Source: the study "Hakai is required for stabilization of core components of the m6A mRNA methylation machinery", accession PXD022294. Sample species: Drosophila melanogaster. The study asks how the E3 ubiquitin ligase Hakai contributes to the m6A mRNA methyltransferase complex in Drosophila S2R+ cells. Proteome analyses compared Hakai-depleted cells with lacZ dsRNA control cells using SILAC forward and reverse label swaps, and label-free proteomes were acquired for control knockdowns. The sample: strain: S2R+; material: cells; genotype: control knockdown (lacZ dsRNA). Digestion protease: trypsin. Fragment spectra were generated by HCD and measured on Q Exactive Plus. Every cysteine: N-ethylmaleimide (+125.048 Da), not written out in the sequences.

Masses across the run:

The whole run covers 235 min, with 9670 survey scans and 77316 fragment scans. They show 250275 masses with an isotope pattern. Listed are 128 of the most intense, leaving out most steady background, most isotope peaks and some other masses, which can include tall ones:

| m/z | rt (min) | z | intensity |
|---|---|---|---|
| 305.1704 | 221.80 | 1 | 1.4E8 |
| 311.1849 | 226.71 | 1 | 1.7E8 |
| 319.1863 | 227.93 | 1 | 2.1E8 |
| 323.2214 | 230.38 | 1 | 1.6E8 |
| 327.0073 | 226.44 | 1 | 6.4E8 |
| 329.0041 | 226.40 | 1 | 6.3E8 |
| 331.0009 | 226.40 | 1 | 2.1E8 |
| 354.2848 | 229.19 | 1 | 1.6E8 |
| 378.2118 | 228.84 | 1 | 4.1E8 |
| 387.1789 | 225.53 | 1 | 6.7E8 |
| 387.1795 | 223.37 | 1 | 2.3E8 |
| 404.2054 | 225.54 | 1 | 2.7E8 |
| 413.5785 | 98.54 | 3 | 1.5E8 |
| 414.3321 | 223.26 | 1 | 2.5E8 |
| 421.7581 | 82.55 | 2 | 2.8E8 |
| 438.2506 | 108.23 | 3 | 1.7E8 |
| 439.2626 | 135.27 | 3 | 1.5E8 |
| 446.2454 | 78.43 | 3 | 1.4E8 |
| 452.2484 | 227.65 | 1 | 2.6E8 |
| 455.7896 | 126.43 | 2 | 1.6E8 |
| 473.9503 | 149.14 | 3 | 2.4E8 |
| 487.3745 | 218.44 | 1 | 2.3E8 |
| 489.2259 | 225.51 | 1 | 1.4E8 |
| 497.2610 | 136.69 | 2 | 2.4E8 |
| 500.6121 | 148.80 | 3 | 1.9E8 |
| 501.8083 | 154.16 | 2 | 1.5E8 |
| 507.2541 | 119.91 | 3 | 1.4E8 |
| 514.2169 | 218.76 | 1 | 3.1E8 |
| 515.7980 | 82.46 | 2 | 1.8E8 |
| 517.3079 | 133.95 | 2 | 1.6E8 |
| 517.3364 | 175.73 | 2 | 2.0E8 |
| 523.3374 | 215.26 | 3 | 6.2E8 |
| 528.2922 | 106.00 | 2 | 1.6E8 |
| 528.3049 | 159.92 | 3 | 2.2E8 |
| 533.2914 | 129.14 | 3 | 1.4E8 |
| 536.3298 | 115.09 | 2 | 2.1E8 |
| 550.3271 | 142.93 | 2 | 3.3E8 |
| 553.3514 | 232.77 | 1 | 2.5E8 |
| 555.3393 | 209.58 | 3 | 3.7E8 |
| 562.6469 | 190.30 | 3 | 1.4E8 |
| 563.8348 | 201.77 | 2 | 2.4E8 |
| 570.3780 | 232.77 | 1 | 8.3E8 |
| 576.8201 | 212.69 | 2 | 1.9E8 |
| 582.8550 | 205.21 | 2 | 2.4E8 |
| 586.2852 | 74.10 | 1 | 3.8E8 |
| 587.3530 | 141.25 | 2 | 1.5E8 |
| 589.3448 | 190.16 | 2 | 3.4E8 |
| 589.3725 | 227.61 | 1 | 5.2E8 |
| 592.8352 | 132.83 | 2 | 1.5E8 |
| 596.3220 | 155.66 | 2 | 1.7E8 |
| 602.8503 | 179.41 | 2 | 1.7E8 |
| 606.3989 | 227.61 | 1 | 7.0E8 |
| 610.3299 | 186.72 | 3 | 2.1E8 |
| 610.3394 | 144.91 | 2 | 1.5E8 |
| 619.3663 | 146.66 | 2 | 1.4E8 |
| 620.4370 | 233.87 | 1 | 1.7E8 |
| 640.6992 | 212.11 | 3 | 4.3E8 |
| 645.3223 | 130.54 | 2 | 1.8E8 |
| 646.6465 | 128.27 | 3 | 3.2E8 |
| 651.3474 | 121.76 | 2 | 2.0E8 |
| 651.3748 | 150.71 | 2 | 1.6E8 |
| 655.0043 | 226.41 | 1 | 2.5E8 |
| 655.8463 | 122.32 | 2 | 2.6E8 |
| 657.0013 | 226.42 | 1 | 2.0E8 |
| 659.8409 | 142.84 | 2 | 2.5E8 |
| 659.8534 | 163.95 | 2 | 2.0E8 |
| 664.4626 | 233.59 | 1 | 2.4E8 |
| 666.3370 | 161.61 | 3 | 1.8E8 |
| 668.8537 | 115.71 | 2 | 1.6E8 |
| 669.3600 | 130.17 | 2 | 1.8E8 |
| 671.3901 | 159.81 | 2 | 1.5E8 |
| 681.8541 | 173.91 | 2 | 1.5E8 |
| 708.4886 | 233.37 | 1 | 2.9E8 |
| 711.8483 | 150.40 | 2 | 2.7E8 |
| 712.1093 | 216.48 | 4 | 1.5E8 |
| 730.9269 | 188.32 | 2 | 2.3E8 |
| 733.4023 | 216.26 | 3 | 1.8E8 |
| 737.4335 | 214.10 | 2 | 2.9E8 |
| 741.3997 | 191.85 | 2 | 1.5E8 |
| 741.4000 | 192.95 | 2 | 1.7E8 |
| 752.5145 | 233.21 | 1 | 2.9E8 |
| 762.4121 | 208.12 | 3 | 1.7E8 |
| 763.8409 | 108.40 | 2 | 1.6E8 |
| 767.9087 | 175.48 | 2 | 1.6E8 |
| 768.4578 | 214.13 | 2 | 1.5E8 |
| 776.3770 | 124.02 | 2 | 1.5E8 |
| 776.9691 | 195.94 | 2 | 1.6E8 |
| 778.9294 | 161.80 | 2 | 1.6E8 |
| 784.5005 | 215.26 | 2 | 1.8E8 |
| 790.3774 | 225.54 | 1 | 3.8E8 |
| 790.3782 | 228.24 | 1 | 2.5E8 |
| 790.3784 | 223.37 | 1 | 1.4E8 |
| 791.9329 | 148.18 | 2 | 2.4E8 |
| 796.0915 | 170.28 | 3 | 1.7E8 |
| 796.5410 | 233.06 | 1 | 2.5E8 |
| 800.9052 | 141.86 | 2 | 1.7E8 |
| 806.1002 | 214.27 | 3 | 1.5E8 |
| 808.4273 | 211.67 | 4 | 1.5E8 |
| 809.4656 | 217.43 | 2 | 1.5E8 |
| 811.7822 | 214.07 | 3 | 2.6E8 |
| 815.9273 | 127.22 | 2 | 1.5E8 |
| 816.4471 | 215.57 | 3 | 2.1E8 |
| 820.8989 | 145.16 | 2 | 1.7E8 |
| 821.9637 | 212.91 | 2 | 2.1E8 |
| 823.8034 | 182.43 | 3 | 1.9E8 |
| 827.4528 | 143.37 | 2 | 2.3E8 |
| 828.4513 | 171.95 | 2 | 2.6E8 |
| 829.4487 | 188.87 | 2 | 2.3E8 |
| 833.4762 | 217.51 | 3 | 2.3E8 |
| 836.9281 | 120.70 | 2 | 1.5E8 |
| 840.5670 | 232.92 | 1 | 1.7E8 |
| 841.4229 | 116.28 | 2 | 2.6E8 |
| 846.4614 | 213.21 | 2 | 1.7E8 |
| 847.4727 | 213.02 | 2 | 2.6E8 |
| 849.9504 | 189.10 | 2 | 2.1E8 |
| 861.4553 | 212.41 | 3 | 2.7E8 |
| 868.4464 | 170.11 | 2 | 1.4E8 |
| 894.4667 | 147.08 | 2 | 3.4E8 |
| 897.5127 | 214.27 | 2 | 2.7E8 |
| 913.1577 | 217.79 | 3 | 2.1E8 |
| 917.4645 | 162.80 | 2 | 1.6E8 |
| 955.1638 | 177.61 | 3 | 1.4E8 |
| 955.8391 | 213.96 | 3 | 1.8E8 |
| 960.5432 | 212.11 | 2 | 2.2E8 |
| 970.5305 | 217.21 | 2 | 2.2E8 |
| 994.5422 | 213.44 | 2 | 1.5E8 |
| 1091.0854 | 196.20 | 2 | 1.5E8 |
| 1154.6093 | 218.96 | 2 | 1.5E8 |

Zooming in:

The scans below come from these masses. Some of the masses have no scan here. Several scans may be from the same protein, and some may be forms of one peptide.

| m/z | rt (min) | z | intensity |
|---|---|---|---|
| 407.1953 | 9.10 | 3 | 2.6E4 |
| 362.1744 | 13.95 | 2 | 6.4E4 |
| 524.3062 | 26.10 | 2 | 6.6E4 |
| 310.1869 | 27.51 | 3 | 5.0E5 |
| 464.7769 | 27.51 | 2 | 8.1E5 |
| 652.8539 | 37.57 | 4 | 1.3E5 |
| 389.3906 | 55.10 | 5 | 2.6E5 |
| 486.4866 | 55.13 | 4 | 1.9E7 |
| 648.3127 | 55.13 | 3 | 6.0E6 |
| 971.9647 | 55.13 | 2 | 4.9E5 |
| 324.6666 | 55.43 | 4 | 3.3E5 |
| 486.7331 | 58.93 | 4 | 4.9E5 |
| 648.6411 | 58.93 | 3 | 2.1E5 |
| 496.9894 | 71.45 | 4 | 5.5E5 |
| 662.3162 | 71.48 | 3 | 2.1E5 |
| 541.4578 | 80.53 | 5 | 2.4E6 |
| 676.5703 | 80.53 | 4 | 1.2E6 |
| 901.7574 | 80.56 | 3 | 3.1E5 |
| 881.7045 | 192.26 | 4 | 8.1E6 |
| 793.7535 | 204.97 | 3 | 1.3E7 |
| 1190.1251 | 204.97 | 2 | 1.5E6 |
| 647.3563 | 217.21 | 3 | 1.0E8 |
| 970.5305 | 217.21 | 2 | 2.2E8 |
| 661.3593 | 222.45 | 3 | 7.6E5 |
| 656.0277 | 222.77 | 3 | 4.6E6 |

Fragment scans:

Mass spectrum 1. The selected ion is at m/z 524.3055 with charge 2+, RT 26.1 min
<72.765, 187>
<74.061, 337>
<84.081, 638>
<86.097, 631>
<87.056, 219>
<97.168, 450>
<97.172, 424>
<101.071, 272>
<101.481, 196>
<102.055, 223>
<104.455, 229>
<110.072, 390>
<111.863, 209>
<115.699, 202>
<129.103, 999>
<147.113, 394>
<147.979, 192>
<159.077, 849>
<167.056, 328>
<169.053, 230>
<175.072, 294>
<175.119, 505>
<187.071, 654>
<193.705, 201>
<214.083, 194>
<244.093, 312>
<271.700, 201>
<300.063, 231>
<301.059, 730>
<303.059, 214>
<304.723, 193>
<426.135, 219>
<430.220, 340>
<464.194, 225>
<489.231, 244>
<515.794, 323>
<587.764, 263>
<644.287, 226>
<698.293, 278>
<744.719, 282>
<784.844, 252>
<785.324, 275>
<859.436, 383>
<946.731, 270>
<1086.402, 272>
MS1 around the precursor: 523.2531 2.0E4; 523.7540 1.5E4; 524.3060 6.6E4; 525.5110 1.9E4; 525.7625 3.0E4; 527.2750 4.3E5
Peak identities: none
ID: no peptide assigned

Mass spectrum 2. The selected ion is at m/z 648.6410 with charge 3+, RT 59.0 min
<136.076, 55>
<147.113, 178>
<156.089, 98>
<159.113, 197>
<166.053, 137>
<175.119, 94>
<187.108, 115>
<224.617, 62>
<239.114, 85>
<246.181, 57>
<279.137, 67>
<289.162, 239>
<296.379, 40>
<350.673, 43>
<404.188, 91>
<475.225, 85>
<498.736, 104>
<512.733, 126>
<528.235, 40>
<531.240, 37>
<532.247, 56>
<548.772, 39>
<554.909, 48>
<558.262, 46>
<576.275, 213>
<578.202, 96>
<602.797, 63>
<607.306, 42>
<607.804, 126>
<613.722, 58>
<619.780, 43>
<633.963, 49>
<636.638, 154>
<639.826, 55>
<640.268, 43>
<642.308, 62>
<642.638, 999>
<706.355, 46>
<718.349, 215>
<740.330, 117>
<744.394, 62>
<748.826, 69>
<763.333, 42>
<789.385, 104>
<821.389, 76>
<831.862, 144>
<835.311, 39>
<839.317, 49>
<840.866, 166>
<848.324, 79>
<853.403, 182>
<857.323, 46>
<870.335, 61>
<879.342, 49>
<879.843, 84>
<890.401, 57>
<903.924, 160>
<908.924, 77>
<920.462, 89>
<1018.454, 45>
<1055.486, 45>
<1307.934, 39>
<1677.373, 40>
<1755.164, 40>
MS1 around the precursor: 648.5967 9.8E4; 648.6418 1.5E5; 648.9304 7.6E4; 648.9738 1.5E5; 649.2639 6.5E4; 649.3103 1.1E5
Peak identities: 642.638 prec-H2O^3+, 289.162 y5^2+, 853.403 y14^2+, 147.113 y1, 840.866 b14-H2O^2+, 903.924 y15^2+, 512.733 b8^2+, 740.330 b6, 920.462 y8, 239.114 b2, 821.389 y7, 748.826 b12^2+, 602.797 y10^2+, 246.181 y2, 890.401 b15-H2O^2+, 706.355 y6, 619.780 b10^2+
ID: HTTERDFHVDEQ(deam)TTVK
Posterior probability: 0.95

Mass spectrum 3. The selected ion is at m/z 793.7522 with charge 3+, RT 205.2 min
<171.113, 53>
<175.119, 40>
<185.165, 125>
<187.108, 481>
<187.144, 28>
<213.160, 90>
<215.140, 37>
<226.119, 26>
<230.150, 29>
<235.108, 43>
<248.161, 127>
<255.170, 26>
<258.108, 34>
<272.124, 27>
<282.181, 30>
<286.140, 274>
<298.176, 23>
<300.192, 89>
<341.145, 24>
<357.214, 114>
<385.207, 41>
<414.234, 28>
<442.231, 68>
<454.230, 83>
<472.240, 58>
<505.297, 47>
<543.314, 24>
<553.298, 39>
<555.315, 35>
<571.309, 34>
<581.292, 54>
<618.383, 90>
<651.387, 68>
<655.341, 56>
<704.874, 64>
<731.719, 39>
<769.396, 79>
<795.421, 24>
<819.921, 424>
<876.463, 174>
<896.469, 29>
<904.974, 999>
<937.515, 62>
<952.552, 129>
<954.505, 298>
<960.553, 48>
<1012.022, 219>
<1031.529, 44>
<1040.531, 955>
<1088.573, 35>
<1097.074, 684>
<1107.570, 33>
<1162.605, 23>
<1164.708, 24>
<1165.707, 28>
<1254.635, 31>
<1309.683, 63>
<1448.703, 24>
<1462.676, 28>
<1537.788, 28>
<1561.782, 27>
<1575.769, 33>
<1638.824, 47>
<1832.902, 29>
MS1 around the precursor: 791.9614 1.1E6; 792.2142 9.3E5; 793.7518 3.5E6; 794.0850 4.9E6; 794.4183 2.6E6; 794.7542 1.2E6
Peak identities: 904.974 y17^2+, 1040.531 y20^2+, 1097.074 y21^2+, 187.108 b2, 819.921 y15^2+, 954.505 y18^2+, 286.140 int(LGD), 1012.022 y19^2+, 876.463 y16^2+, 248.161 y2, 185.165 int(VL-CO), 357.214 b4, 618.383 y6, 213.160 int(VL), 300.192 b3, 454.230 b5-H2O, 769.396 y14^2+, 704.874 y13^2+, 1309.683 y12, 472.240 b5, 655.341 y12^2+, 171.113 int(LG), 960.553 y9, 1638.824 y15, 505.297 y5, 1031.529 y20-H2O^2+, 235.108 int(FS), 385.207 int(VLGD), 553.298 b6-H2O, 731.719 y21^3+, 215.140 int(IT), 571.309 b6, 282.181 b3-H2O, 896.469 y17-NH3^2+, 230.150 y2-H2O, 187.144 int(IT-CO), 1537.788 y14, 272.124 int(GDV), 543.314 a6, 1162.605 y11
ID: SVLGDVGITEVFSDRADLSGITK
Posterior probability: 0.99

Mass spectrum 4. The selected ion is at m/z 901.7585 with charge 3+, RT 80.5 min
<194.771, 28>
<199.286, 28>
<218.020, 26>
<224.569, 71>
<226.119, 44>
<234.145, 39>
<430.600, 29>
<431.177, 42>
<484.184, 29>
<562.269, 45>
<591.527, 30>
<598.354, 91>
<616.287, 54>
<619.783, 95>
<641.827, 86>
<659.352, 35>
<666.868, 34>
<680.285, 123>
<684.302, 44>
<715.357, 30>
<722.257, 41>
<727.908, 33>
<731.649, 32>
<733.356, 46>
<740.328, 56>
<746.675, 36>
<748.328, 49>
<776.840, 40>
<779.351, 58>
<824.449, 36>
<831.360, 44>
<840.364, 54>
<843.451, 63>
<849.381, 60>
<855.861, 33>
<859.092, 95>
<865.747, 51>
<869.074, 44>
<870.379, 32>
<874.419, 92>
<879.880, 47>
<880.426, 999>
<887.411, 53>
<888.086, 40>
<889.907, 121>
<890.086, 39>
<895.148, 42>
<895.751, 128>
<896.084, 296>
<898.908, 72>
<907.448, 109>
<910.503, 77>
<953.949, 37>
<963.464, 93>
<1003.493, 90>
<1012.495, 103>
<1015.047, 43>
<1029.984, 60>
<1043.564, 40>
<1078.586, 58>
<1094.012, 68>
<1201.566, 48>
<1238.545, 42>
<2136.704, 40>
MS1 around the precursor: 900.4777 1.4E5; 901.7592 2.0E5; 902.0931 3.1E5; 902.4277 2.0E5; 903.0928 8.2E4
Peak identities: 880.426 prec-CH4SO^3+, 896.084 prec-NH3^3+, 895.751 prec-H2O^3+, 680.285 y5, 889.907 b15-H2O^2+, 907.448 y7, 1012.495 b17^2+, 619.783 b10^2+, 1003.493 b17-H2O^2+, 898.908 b15^2+, 843.451 y7-CH4SO, 849.381 b14^2+, 779.351 y6, 740.328 b6, 840.364 b14-H2O^2+, 616.287 y5-CH4SO, 887.411 b7, 748.328 b12^2+, 733.356 y12^2+, 562.269 b9^2+, 684.302 b11^2+, 1238.545 b10, 1043.564 y9-CH4SO, 953.949 b16-H2O^2+, 870.379 b7-NH3, 715.357 y6-CH4SO
ID: HTTERDFHVDEQTTVKVPM(ox)M(ox)NR
Posterior probability: 0.90

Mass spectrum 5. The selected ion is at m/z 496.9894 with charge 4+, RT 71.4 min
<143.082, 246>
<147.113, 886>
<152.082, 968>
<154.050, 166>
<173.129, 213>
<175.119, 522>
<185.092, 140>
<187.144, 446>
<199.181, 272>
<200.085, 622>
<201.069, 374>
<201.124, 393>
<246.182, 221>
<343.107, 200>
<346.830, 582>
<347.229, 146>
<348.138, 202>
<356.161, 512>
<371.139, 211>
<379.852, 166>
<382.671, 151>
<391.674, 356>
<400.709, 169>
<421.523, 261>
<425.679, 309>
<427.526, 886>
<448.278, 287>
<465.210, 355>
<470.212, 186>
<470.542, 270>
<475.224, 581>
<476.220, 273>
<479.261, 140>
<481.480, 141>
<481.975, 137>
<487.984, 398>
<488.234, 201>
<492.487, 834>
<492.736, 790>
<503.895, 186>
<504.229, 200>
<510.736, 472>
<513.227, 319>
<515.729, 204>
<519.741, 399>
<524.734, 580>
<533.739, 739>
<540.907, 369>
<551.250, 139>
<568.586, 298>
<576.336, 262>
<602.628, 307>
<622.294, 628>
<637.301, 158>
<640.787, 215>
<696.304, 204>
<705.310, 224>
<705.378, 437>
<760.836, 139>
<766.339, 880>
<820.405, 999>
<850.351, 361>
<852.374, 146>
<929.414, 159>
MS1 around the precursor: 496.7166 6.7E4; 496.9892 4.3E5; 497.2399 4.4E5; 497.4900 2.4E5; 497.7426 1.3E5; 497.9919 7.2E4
Peak identities: 820.405 y7, 152.082 a1, 147.113 y1, 427.526 b10^3+, 492.487 prec-H2O^4+, 492.736 prec-NH3^4+, 533.739 b8^2+, 524.734 b8-H2O^2+, 356.161 b8^3+, 705.378 y6, 201.124 int(TV), 391.674 b6^2+, 465.210 b7^2+, 513.227 b12^3+, 602.628 y15^3+, 448.278 y4, 470.542 b11^3+, 576.336 y5, 705.310 b11^2+, 246.182 y2, 640.787 b10^2+, 173.129 int(TV-CO), 696.304 b11-H2O^2+, 929.414 b7, 382.671 b6-H2O^2+, 347.229 y3
ID: (ac)-HTTERDFHVDEQTTVK
Posterior probability: 0.70

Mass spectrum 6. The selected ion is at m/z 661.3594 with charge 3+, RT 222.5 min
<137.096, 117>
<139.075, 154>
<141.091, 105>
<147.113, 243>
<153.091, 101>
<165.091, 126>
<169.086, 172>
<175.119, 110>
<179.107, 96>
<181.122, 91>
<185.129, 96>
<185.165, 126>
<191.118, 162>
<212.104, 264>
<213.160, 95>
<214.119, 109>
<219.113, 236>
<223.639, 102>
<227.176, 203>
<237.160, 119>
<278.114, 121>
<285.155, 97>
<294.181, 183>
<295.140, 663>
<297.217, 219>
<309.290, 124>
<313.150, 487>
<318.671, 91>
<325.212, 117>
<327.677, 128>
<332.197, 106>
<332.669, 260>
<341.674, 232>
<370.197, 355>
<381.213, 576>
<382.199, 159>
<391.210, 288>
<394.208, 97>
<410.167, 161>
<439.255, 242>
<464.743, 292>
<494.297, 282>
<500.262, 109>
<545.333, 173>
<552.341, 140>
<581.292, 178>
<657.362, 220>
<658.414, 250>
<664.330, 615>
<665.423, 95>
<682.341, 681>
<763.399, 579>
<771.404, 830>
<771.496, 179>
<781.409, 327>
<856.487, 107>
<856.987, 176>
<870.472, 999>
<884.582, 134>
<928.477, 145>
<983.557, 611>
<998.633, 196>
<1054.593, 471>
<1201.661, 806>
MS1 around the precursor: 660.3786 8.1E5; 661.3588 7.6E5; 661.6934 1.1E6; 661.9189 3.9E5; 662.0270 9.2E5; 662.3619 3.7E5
Peak identities: 870.472 y7, 771.404 y6, 1201.661 y10, 682.341 b6, 295.140 int(PNT-H2O), 664.330 b6-H2O, 983.557 y8, 763.399 b7-H2O, 381.213 y3, 313.150 int(PNT), 1054.593 y9, 370.197 b3, 781.409 b7, 494.297 y4, 212.104 int(PN), 147.113 y1, 219.113 int(FA), 657.362 y5, 227.176 a2, 294.181 y2, 581.292 b5, 191.118 int(FA-CO), 928.477 b8, 185.165 int(LV-CO), 278.114 int(NY), 237.160 b2-H2O, 214.119 int(VN), 332.197 int(FAL), 185.129 int(AL), 213.160 int(LV)
ID: (ac)-VLDPNTVFALVNYISFK
Posterior probability: 0.60

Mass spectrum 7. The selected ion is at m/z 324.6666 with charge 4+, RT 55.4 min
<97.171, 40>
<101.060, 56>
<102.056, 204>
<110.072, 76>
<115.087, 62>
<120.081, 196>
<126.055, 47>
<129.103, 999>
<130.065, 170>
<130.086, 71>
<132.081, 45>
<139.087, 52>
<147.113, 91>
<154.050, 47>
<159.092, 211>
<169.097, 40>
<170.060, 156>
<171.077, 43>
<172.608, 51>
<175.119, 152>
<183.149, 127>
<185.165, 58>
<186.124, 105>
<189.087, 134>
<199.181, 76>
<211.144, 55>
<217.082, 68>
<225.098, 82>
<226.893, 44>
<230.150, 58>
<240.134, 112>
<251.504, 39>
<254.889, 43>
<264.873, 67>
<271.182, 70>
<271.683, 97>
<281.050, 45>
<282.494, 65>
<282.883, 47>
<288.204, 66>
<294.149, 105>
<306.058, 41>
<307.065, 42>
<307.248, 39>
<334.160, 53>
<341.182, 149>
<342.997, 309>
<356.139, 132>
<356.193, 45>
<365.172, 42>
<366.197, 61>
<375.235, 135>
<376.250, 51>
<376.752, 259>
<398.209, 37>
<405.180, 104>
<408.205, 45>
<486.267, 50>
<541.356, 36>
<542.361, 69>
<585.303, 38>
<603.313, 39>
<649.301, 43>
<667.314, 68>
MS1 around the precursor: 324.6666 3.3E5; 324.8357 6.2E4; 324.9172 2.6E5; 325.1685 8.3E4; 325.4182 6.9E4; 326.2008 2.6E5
Peak identities: 129.103 y1-H2O, 159.092 immonium W, 102.056 immonium E, 120.081 immonium F, 186.124 b2, 294.149 y2, 405.180 y3-H2O, 147.113 y1, 130.086 y1-NH3, 667.314 y5, 230.150 y2-CH4SO, 334.160 y5^2+, 649.301 y5-H2O, 169.097 b2-NH3, 603.313 y5-CH4SO, 398.209 y6^2+
ID: GKWEKPFEM(ox)K
Posterior probability: 0.99

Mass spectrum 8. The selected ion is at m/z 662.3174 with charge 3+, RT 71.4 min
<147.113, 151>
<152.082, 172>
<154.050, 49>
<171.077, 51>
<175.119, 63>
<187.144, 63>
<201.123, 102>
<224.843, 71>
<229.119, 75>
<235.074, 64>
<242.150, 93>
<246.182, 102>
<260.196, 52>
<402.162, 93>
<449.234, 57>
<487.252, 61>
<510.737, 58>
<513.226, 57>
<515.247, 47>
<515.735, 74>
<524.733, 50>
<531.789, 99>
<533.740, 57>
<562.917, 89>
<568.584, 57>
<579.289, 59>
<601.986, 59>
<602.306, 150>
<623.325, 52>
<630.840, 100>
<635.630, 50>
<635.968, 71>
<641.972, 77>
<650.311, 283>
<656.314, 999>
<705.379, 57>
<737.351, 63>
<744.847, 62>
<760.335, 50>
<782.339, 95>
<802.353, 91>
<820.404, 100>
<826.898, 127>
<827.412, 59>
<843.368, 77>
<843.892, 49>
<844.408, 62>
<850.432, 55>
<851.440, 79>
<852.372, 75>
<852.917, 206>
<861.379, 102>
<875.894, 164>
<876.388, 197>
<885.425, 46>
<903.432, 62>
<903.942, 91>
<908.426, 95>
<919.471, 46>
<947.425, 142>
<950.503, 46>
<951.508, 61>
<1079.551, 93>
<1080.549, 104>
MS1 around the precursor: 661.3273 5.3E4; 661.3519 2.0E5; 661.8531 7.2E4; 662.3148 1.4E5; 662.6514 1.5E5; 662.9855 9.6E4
Peak identities: 656.314 prec-H2O^3+, 852.917 y14^2+, 152.082 a1, 147.113 y1, 602.306 y10^2+, 246.182 y2, 861.379 b14-H2O^2+, 820.404 y7, 782.339 b6, 903.432 y15^2+, 844.408 y14-NH3^2+, 705.379 y6, 533.740 b8^2+, 524.733 b8-H2O^2+, 760.335 b12-H2O^2+, 919.471 y8
ID: (ac)-HTTERDFHVDEQTTVK
Posterior probability: 0.90

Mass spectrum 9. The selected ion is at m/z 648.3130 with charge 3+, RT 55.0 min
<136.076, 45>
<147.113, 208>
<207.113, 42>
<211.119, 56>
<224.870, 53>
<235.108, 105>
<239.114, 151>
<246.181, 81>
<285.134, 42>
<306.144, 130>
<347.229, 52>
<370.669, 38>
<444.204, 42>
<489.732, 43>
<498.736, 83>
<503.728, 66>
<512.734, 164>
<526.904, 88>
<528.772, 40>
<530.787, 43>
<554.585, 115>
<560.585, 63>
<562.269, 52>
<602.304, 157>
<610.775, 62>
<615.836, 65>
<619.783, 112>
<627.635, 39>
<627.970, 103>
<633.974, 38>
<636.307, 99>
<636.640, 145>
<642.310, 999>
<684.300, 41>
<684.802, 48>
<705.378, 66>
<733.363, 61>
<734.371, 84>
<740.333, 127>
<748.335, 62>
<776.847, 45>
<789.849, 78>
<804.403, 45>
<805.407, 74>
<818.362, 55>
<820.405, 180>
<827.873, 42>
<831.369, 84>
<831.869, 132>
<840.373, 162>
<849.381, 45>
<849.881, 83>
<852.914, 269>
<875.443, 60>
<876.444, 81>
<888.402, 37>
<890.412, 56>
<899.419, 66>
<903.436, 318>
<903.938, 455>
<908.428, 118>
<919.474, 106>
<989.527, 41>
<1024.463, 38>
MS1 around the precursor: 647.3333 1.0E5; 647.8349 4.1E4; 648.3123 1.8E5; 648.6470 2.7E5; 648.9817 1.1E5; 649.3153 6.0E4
Relative to scan 2, the neutral mass is about 0.98 Da lighter. Shared peaks include that scan's b2, b6, b8^2+, b10^2+, y1 and y2. Moved by the same mass, divided by the ion's charge: scan 2's b12^2+ to 748.335, y6 to 705.378, y7 to 820.405, y8 to 919.474, y10^2+ to 602.304.
Peak identities: 642.310 prec-H2O^3+, 903.938 y15^2+ 13C, 903.436 y15^2+, 852.914 y14^2+, 147.113 y1, 820.405 y7, 512.734 b8^2+, 840.373 b14-H2O^2+, 602.304 y10^2+, 239.114 b2, 740.333 b6, 619.783 b10^2+, 919.474 y8, 235.108 b4^2+, 849.881 b14^2+ 13C, 246.181 y2, 789.849 b13-H2O^2+, 503.728 b8-H2O^2+, 705.378 y6, 610.775 b10-H2O^2+, 748.335 b12^2+, 211.119 a2, 347.229 y3, 562.269 b9^2+, 684.802 b11^2+ 13C, 849.381 b14^2+, 285.134 int(FH), 444.204 b7^2+, 684.300 b11^2+, 528.772 y9^2+, 1024.463 b8, 370.669 b6^2+
ID: HTTERDFHVDEQTTVK
Posterior probability: 0.99

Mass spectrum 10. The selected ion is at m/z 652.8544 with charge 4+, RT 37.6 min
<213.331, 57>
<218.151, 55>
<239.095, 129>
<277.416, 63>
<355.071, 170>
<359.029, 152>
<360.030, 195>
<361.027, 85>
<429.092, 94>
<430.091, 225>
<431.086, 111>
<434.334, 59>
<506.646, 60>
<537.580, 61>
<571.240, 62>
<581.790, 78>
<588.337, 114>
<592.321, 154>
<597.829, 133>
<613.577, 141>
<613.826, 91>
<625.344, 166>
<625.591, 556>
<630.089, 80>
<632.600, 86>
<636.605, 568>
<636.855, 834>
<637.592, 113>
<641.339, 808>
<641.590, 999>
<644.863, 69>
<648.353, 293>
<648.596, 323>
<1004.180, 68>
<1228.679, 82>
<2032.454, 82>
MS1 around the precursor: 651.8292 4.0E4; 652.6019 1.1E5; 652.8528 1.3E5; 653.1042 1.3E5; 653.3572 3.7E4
Peak identities: none
ID: none found

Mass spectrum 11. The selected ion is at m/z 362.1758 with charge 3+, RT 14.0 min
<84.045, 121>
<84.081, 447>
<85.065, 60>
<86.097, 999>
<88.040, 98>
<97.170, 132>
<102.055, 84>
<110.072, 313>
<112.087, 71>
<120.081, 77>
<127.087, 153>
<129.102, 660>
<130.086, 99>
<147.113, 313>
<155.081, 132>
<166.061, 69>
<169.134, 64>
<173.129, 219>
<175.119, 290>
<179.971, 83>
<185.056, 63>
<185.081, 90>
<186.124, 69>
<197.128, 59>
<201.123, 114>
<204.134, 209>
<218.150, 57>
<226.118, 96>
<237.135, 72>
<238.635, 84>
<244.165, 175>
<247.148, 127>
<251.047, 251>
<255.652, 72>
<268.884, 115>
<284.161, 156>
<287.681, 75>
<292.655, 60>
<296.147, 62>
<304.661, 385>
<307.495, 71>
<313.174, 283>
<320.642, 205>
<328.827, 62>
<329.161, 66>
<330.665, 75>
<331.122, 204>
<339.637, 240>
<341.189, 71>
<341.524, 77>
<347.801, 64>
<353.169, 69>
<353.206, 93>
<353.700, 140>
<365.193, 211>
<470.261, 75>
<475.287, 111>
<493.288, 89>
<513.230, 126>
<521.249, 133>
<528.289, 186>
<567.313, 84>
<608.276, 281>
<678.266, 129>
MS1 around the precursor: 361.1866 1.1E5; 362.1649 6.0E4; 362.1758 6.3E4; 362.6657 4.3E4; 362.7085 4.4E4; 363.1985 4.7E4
Peak identities: none
ID: no reliable match

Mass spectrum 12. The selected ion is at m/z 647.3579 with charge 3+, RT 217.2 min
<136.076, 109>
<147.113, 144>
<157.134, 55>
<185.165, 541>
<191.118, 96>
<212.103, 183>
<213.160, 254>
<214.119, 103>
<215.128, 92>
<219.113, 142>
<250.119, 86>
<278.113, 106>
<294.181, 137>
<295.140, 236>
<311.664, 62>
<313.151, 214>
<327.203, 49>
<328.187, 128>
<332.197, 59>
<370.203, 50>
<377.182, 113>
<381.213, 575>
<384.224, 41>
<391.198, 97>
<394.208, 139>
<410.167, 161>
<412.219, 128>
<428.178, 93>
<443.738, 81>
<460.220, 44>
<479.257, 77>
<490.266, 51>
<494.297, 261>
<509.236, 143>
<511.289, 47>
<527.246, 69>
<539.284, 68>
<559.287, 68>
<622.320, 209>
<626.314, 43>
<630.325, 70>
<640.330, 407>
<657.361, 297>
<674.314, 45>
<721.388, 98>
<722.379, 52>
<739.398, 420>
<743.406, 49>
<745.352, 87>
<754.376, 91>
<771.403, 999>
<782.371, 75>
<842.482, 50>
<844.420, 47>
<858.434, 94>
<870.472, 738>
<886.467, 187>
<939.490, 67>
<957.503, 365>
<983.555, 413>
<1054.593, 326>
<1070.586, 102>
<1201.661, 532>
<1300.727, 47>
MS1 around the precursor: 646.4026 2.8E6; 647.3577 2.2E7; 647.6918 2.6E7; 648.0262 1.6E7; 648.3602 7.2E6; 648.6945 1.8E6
Peak identities: 771.403 y6, 870.472 y7, 381.213 y3, 185.165 a2, 1201.661 y10, 739.398 b7, 983.555 y8, 640.330 b6, 957.503 b9, 1054.593 y9, 657.361 y5, 494.297 y4, 213.160 b2, 295.140 int(PNT-H2O), 313.151 int(PNT), 622.320 b6-H2O, 886.467 b8, 212.103 int(PN), 147.113 y1, 219.113 int(FA), 294.181 y2, 328.187 b3, 412.219 int(PNTV), 377.182 int(VNY), 136.076 immonium Y, 278.113 int(NY), 214.119 int(VN), 1070.586 b10, 721.388 b7-H2O, 391.198 int(NYI), 191.118 int(FA-CO), 428.178 int(DPNT), 754.376 y6-NH3, 250.119 int(NY-CO), 630.325 int(PNTVFA), 559.287 int(PNTVF), 539.284 b5, 939.490 b9-H2O, 332.197 int(FAL), 490.266 int(LVNY), 327.203 int(LVN), 511.289 a5, 1300.727 y11
ID: VLDPNTVFALVNYISFK
Posterior probability: 0.99

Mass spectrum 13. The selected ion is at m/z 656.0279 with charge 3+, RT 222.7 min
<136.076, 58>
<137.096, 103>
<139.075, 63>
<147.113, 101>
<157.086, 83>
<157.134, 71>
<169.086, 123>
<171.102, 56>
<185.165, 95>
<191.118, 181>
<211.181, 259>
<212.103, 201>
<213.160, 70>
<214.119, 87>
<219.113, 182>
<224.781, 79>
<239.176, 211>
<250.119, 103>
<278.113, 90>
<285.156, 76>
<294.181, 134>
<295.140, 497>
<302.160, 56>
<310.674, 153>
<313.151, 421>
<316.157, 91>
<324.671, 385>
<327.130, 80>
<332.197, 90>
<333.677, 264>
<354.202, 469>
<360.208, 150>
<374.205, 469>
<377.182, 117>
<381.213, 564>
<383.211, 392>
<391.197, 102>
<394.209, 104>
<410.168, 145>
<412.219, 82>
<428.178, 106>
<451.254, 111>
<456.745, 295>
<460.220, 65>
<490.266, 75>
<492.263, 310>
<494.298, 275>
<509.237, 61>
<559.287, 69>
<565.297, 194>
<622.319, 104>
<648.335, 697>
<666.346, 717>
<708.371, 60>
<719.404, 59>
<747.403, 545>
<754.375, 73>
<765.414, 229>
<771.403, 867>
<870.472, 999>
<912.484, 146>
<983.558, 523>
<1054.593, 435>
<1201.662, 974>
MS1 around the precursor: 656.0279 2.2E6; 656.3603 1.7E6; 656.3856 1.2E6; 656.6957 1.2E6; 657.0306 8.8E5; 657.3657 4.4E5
Relative to scan 12, this peptide measures about 26.01 Da heavier. Shared peaks include scan 12's y2, y3, y4, y6, y7, y8, y9 and y10. Moved by the same mass: scan 12's b2 to 239.176, b3 to 354.202, b5 to 565.297, b6 to 666.346, b7 to 765.414.
Peak identities: 870.472 y7, 1201.662 y10, 771.403 y6, 666.346 b6, 648.335 b6-H2O, 381.213 y3, 747.403 b7-H2O, 983.558 y8, 295.140 int(PNT-H2O), 354.202 b3, 1054.593 y9, 313.151 int(PNT), 494.298 y4, 211.181 a2, 765.414 b7, 239.176 b2, 212.103 int(PN), 565.297 b5, 219.113 int(FA), 191.118 int(FA-CO), 912.484 b8, 294.181 y2, 377.182 int(VNY), 451.254 b4, 428.178 int(DPNT), 250.119 int(NY-CO), 391.197 int(NYI), 147.113 y1, 185.165 int(LV-CO), 332.197 int(FAL), 278.113 int(NY), 214.119 int(VN), 412.219 int(PNTV), 327.130 int(DPN), 490.266 int(LVNY), 754.375 y6-NH3, 213.160 int(LV), 559.287 int(PNTVF), 136.076 immonium Y
ID: (+26)-VLDPNTVFALVNYISFK
Posterior probability: 0.75

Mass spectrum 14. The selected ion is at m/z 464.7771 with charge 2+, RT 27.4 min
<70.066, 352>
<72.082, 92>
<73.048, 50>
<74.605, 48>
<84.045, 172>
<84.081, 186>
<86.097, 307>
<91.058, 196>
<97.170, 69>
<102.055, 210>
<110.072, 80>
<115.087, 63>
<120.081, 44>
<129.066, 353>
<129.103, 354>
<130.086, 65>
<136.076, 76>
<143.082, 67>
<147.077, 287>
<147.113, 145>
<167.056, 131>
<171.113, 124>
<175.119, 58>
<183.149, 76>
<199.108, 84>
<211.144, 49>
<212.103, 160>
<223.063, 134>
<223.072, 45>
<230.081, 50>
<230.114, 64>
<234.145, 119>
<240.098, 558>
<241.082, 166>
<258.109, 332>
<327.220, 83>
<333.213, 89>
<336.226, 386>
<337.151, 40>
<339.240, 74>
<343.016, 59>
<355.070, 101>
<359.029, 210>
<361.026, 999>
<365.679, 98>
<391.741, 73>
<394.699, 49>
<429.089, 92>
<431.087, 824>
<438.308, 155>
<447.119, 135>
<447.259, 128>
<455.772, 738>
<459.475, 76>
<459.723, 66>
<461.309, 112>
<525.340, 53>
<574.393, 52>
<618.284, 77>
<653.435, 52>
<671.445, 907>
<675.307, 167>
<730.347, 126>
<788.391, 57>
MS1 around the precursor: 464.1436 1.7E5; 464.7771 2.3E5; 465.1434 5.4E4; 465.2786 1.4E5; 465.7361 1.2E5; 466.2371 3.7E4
Peak identities: 671.445 y6, 455.772 prec-H2O^2+, 240.098 b2-H2O, 336.226 y6^2+, 129.103 y1-H2O, 70.066 immonium P, 258.109 b2, 86.097 immonium L/I, 102.055 a1, 84.081 immonium K-NH3, 84.045 immonium E-H2O, 241.082 b2-NH3, 438.308 int(PLKV), 147.113 y1, 234.145 y2, 461.309 y4, 72.082 immonium V, 333.213 y3, 327.220 y6-H2O^2+, 183.149 int(PL-CO), 339.240 int(PLK), 391.741 y7-NH3^2+, 130.086 y1-NH3, 230.114 a2, 525.340 int(PLKVS), 574.393 y5, 653.435 y6-H2O, 211.144 int(PL), 337.151 b3-H2O
ID: EQPLKVSK
Posterior probability: 0.99

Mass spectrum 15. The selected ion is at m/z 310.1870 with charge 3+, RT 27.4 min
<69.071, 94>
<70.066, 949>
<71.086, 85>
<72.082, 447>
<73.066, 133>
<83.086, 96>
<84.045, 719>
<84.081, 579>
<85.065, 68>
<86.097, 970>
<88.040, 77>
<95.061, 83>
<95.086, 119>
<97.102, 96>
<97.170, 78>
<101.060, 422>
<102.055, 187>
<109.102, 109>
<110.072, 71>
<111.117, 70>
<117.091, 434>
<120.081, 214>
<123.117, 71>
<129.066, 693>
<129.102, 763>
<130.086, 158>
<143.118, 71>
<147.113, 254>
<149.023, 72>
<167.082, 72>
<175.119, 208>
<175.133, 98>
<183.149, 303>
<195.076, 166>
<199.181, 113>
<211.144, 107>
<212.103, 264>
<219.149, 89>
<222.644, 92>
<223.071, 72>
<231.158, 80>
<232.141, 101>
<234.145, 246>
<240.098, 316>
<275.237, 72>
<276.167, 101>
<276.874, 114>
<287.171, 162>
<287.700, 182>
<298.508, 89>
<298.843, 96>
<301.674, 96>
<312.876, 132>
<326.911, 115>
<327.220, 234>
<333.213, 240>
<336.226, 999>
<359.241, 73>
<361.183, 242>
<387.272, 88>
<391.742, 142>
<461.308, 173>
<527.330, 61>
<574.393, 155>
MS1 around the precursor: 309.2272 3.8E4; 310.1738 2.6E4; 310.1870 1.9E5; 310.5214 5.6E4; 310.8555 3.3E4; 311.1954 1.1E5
The same neutral mass as scan 14, in a different charge state and at about the same time. Recurring here: scan 14's y1, y2, y3, y4, y5 and y6^2+.
Peak identities: 336.226 y6^2+, 86.097 immonium L/I, 70.066 immonium P, 129.102 y1-H2O, 84.045 immonium E-H2O, 84.081 immonium K-NH3, 72.082 immonium V, 240.098 b2-H2O, 183.149 int(PL-CO), 147.113 y1, 234.145 y2, 333.213 y3, 327.220 y6-H2O^2+, 102.055 a1, 287.700 y5^2+, 461.308 y4, 130.086 y1-NH3, 574.393 y5, 391.742 y7-NH3^2+, 211.144 int(PL), 222.644 y4-NH3^2+, 231.158 y4^2+
ID: EQPLKVSK
Posterior probability: 0.99

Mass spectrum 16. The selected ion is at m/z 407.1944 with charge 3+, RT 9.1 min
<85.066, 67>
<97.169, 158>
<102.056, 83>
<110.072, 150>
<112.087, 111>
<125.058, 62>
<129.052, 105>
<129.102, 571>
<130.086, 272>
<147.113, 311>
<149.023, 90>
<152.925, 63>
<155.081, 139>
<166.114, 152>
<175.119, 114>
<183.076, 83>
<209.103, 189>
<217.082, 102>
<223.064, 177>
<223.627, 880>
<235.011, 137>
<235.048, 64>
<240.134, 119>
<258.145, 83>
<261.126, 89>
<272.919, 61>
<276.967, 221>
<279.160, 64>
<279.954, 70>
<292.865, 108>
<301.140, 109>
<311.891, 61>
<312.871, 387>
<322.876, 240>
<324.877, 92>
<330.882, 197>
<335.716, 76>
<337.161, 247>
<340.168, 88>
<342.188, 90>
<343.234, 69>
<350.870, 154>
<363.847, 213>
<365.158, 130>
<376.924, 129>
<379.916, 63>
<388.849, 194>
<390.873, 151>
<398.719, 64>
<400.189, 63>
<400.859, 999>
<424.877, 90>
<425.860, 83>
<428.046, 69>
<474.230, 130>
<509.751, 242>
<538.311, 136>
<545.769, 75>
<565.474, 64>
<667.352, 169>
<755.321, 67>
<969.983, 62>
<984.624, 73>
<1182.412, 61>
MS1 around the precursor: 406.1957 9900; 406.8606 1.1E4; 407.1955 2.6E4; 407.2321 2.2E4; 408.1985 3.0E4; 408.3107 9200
Peak identities: none
ID: unknown

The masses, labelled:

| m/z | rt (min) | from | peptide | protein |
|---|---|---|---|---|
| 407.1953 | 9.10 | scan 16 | no label | - |
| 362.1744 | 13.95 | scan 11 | no label | - |
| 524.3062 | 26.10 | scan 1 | no label | - |
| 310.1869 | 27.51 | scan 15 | EQPLKVSK | SERPINA1 of Bos taurus, a contaminant |
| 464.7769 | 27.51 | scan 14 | EQPLKVSK | SERPINA1 of Bos taurus, a contaminant |
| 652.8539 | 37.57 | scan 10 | no label | - |
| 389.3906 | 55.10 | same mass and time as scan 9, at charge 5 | HTTERDFHVDEQTTVK | SERPINA1 of Bos taurus, a contaminant |
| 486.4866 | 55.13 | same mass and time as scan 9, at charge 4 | HTTERDFHVDEQTTVK | SERPINA1 of Bos taurus, a contaminant |
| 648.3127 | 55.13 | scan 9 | HTTERDFHVDEQTTVK | SERPINA1 of Bos taurus, a contaminant |
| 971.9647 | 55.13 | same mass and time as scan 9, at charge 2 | HTTERDFHVDEQTTVK | SERPINA1 of Bos taurus, a contaminant |
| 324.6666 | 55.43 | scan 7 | GKWEKPFEM(ox)K | SERPINA1 of Bos taurus, a contaminant |
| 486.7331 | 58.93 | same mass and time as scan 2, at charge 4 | HTTERDFHVDEQ(deam)TTVK | SERPINA1 of Bos taurus, a contaminant |
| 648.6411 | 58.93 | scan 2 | HTTERDFHVDEQ(deam)TTVK | SERPINA1 of Bos taurus, a contaminant |
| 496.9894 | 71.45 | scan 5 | (ac)-HTTERDFHVDEQTTVK (uncertain) | SERPINA1 of Bos taurus, a contaminant, if the peptide is right |
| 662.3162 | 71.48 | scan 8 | (ac)-HTTERDFHVDEQTTVK | SERPINA1 of Bos taurus, a contaminant |
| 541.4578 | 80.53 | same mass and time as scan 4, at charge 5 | HTTERDFHVDEQTTVKVPM(ox)M(ox)NR | SERPINA1 of Bos taurus, a contaminant |
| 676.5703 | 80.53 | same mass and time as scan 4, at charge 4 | HTTERDFHVDEQTTVKVPM(ox)M(ox)NR | SERPINA1 of Bos taurus, a contaminant |
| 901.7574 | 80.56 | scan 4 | HTTERDFHVDEQTTVKVPM(ox)M(ox)NR | SERPINA1 of Bos taurus, a contaminant |
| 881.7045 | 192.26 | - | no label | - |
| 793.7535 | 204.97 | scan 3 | SVLGDVGITEVFSDRADLSGITK | SERPINA1 of Bos taurus, a contaminant |
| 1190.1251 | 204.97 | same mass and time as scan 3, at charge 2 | SVLGDVGITEVFSDRADLSGITK | SERPINA1 of Bos taurus, a contaminant |
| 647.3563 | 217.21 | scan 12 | VLDPNTVFALVNYISFK | SERPINA1 of Bos taurus, a contaminant |
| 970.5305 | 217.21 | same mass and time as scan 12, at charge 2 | VLDPNTVFALVNYISFK | SERPINA1 of Bos taurus, a contaminant |
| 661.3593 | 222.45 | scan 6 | (ac)-VLDPNTVFALVNYISFK (uncertain) | SERPINA1 of Bos taurus, a contaminant, if the peptide is right |
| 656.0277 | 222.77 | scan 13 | (+26)-VLDPNTVFALVNYISFK (uncertain) | SERPINA1 of Bos taurus, a contaminant, if the peptide is right |

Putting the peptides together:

- Scans 2, 3, 4, 7, 8, 9, 12, 14 and 15: 6 peptides of Alpha-1-antiproteinase (SERPINA1, P34955, Bos taurus), a common contaminant. These scans cover residues 197-245 and 323-353 of its 416 residues. Scans 5, 6 and 13 may belong here too.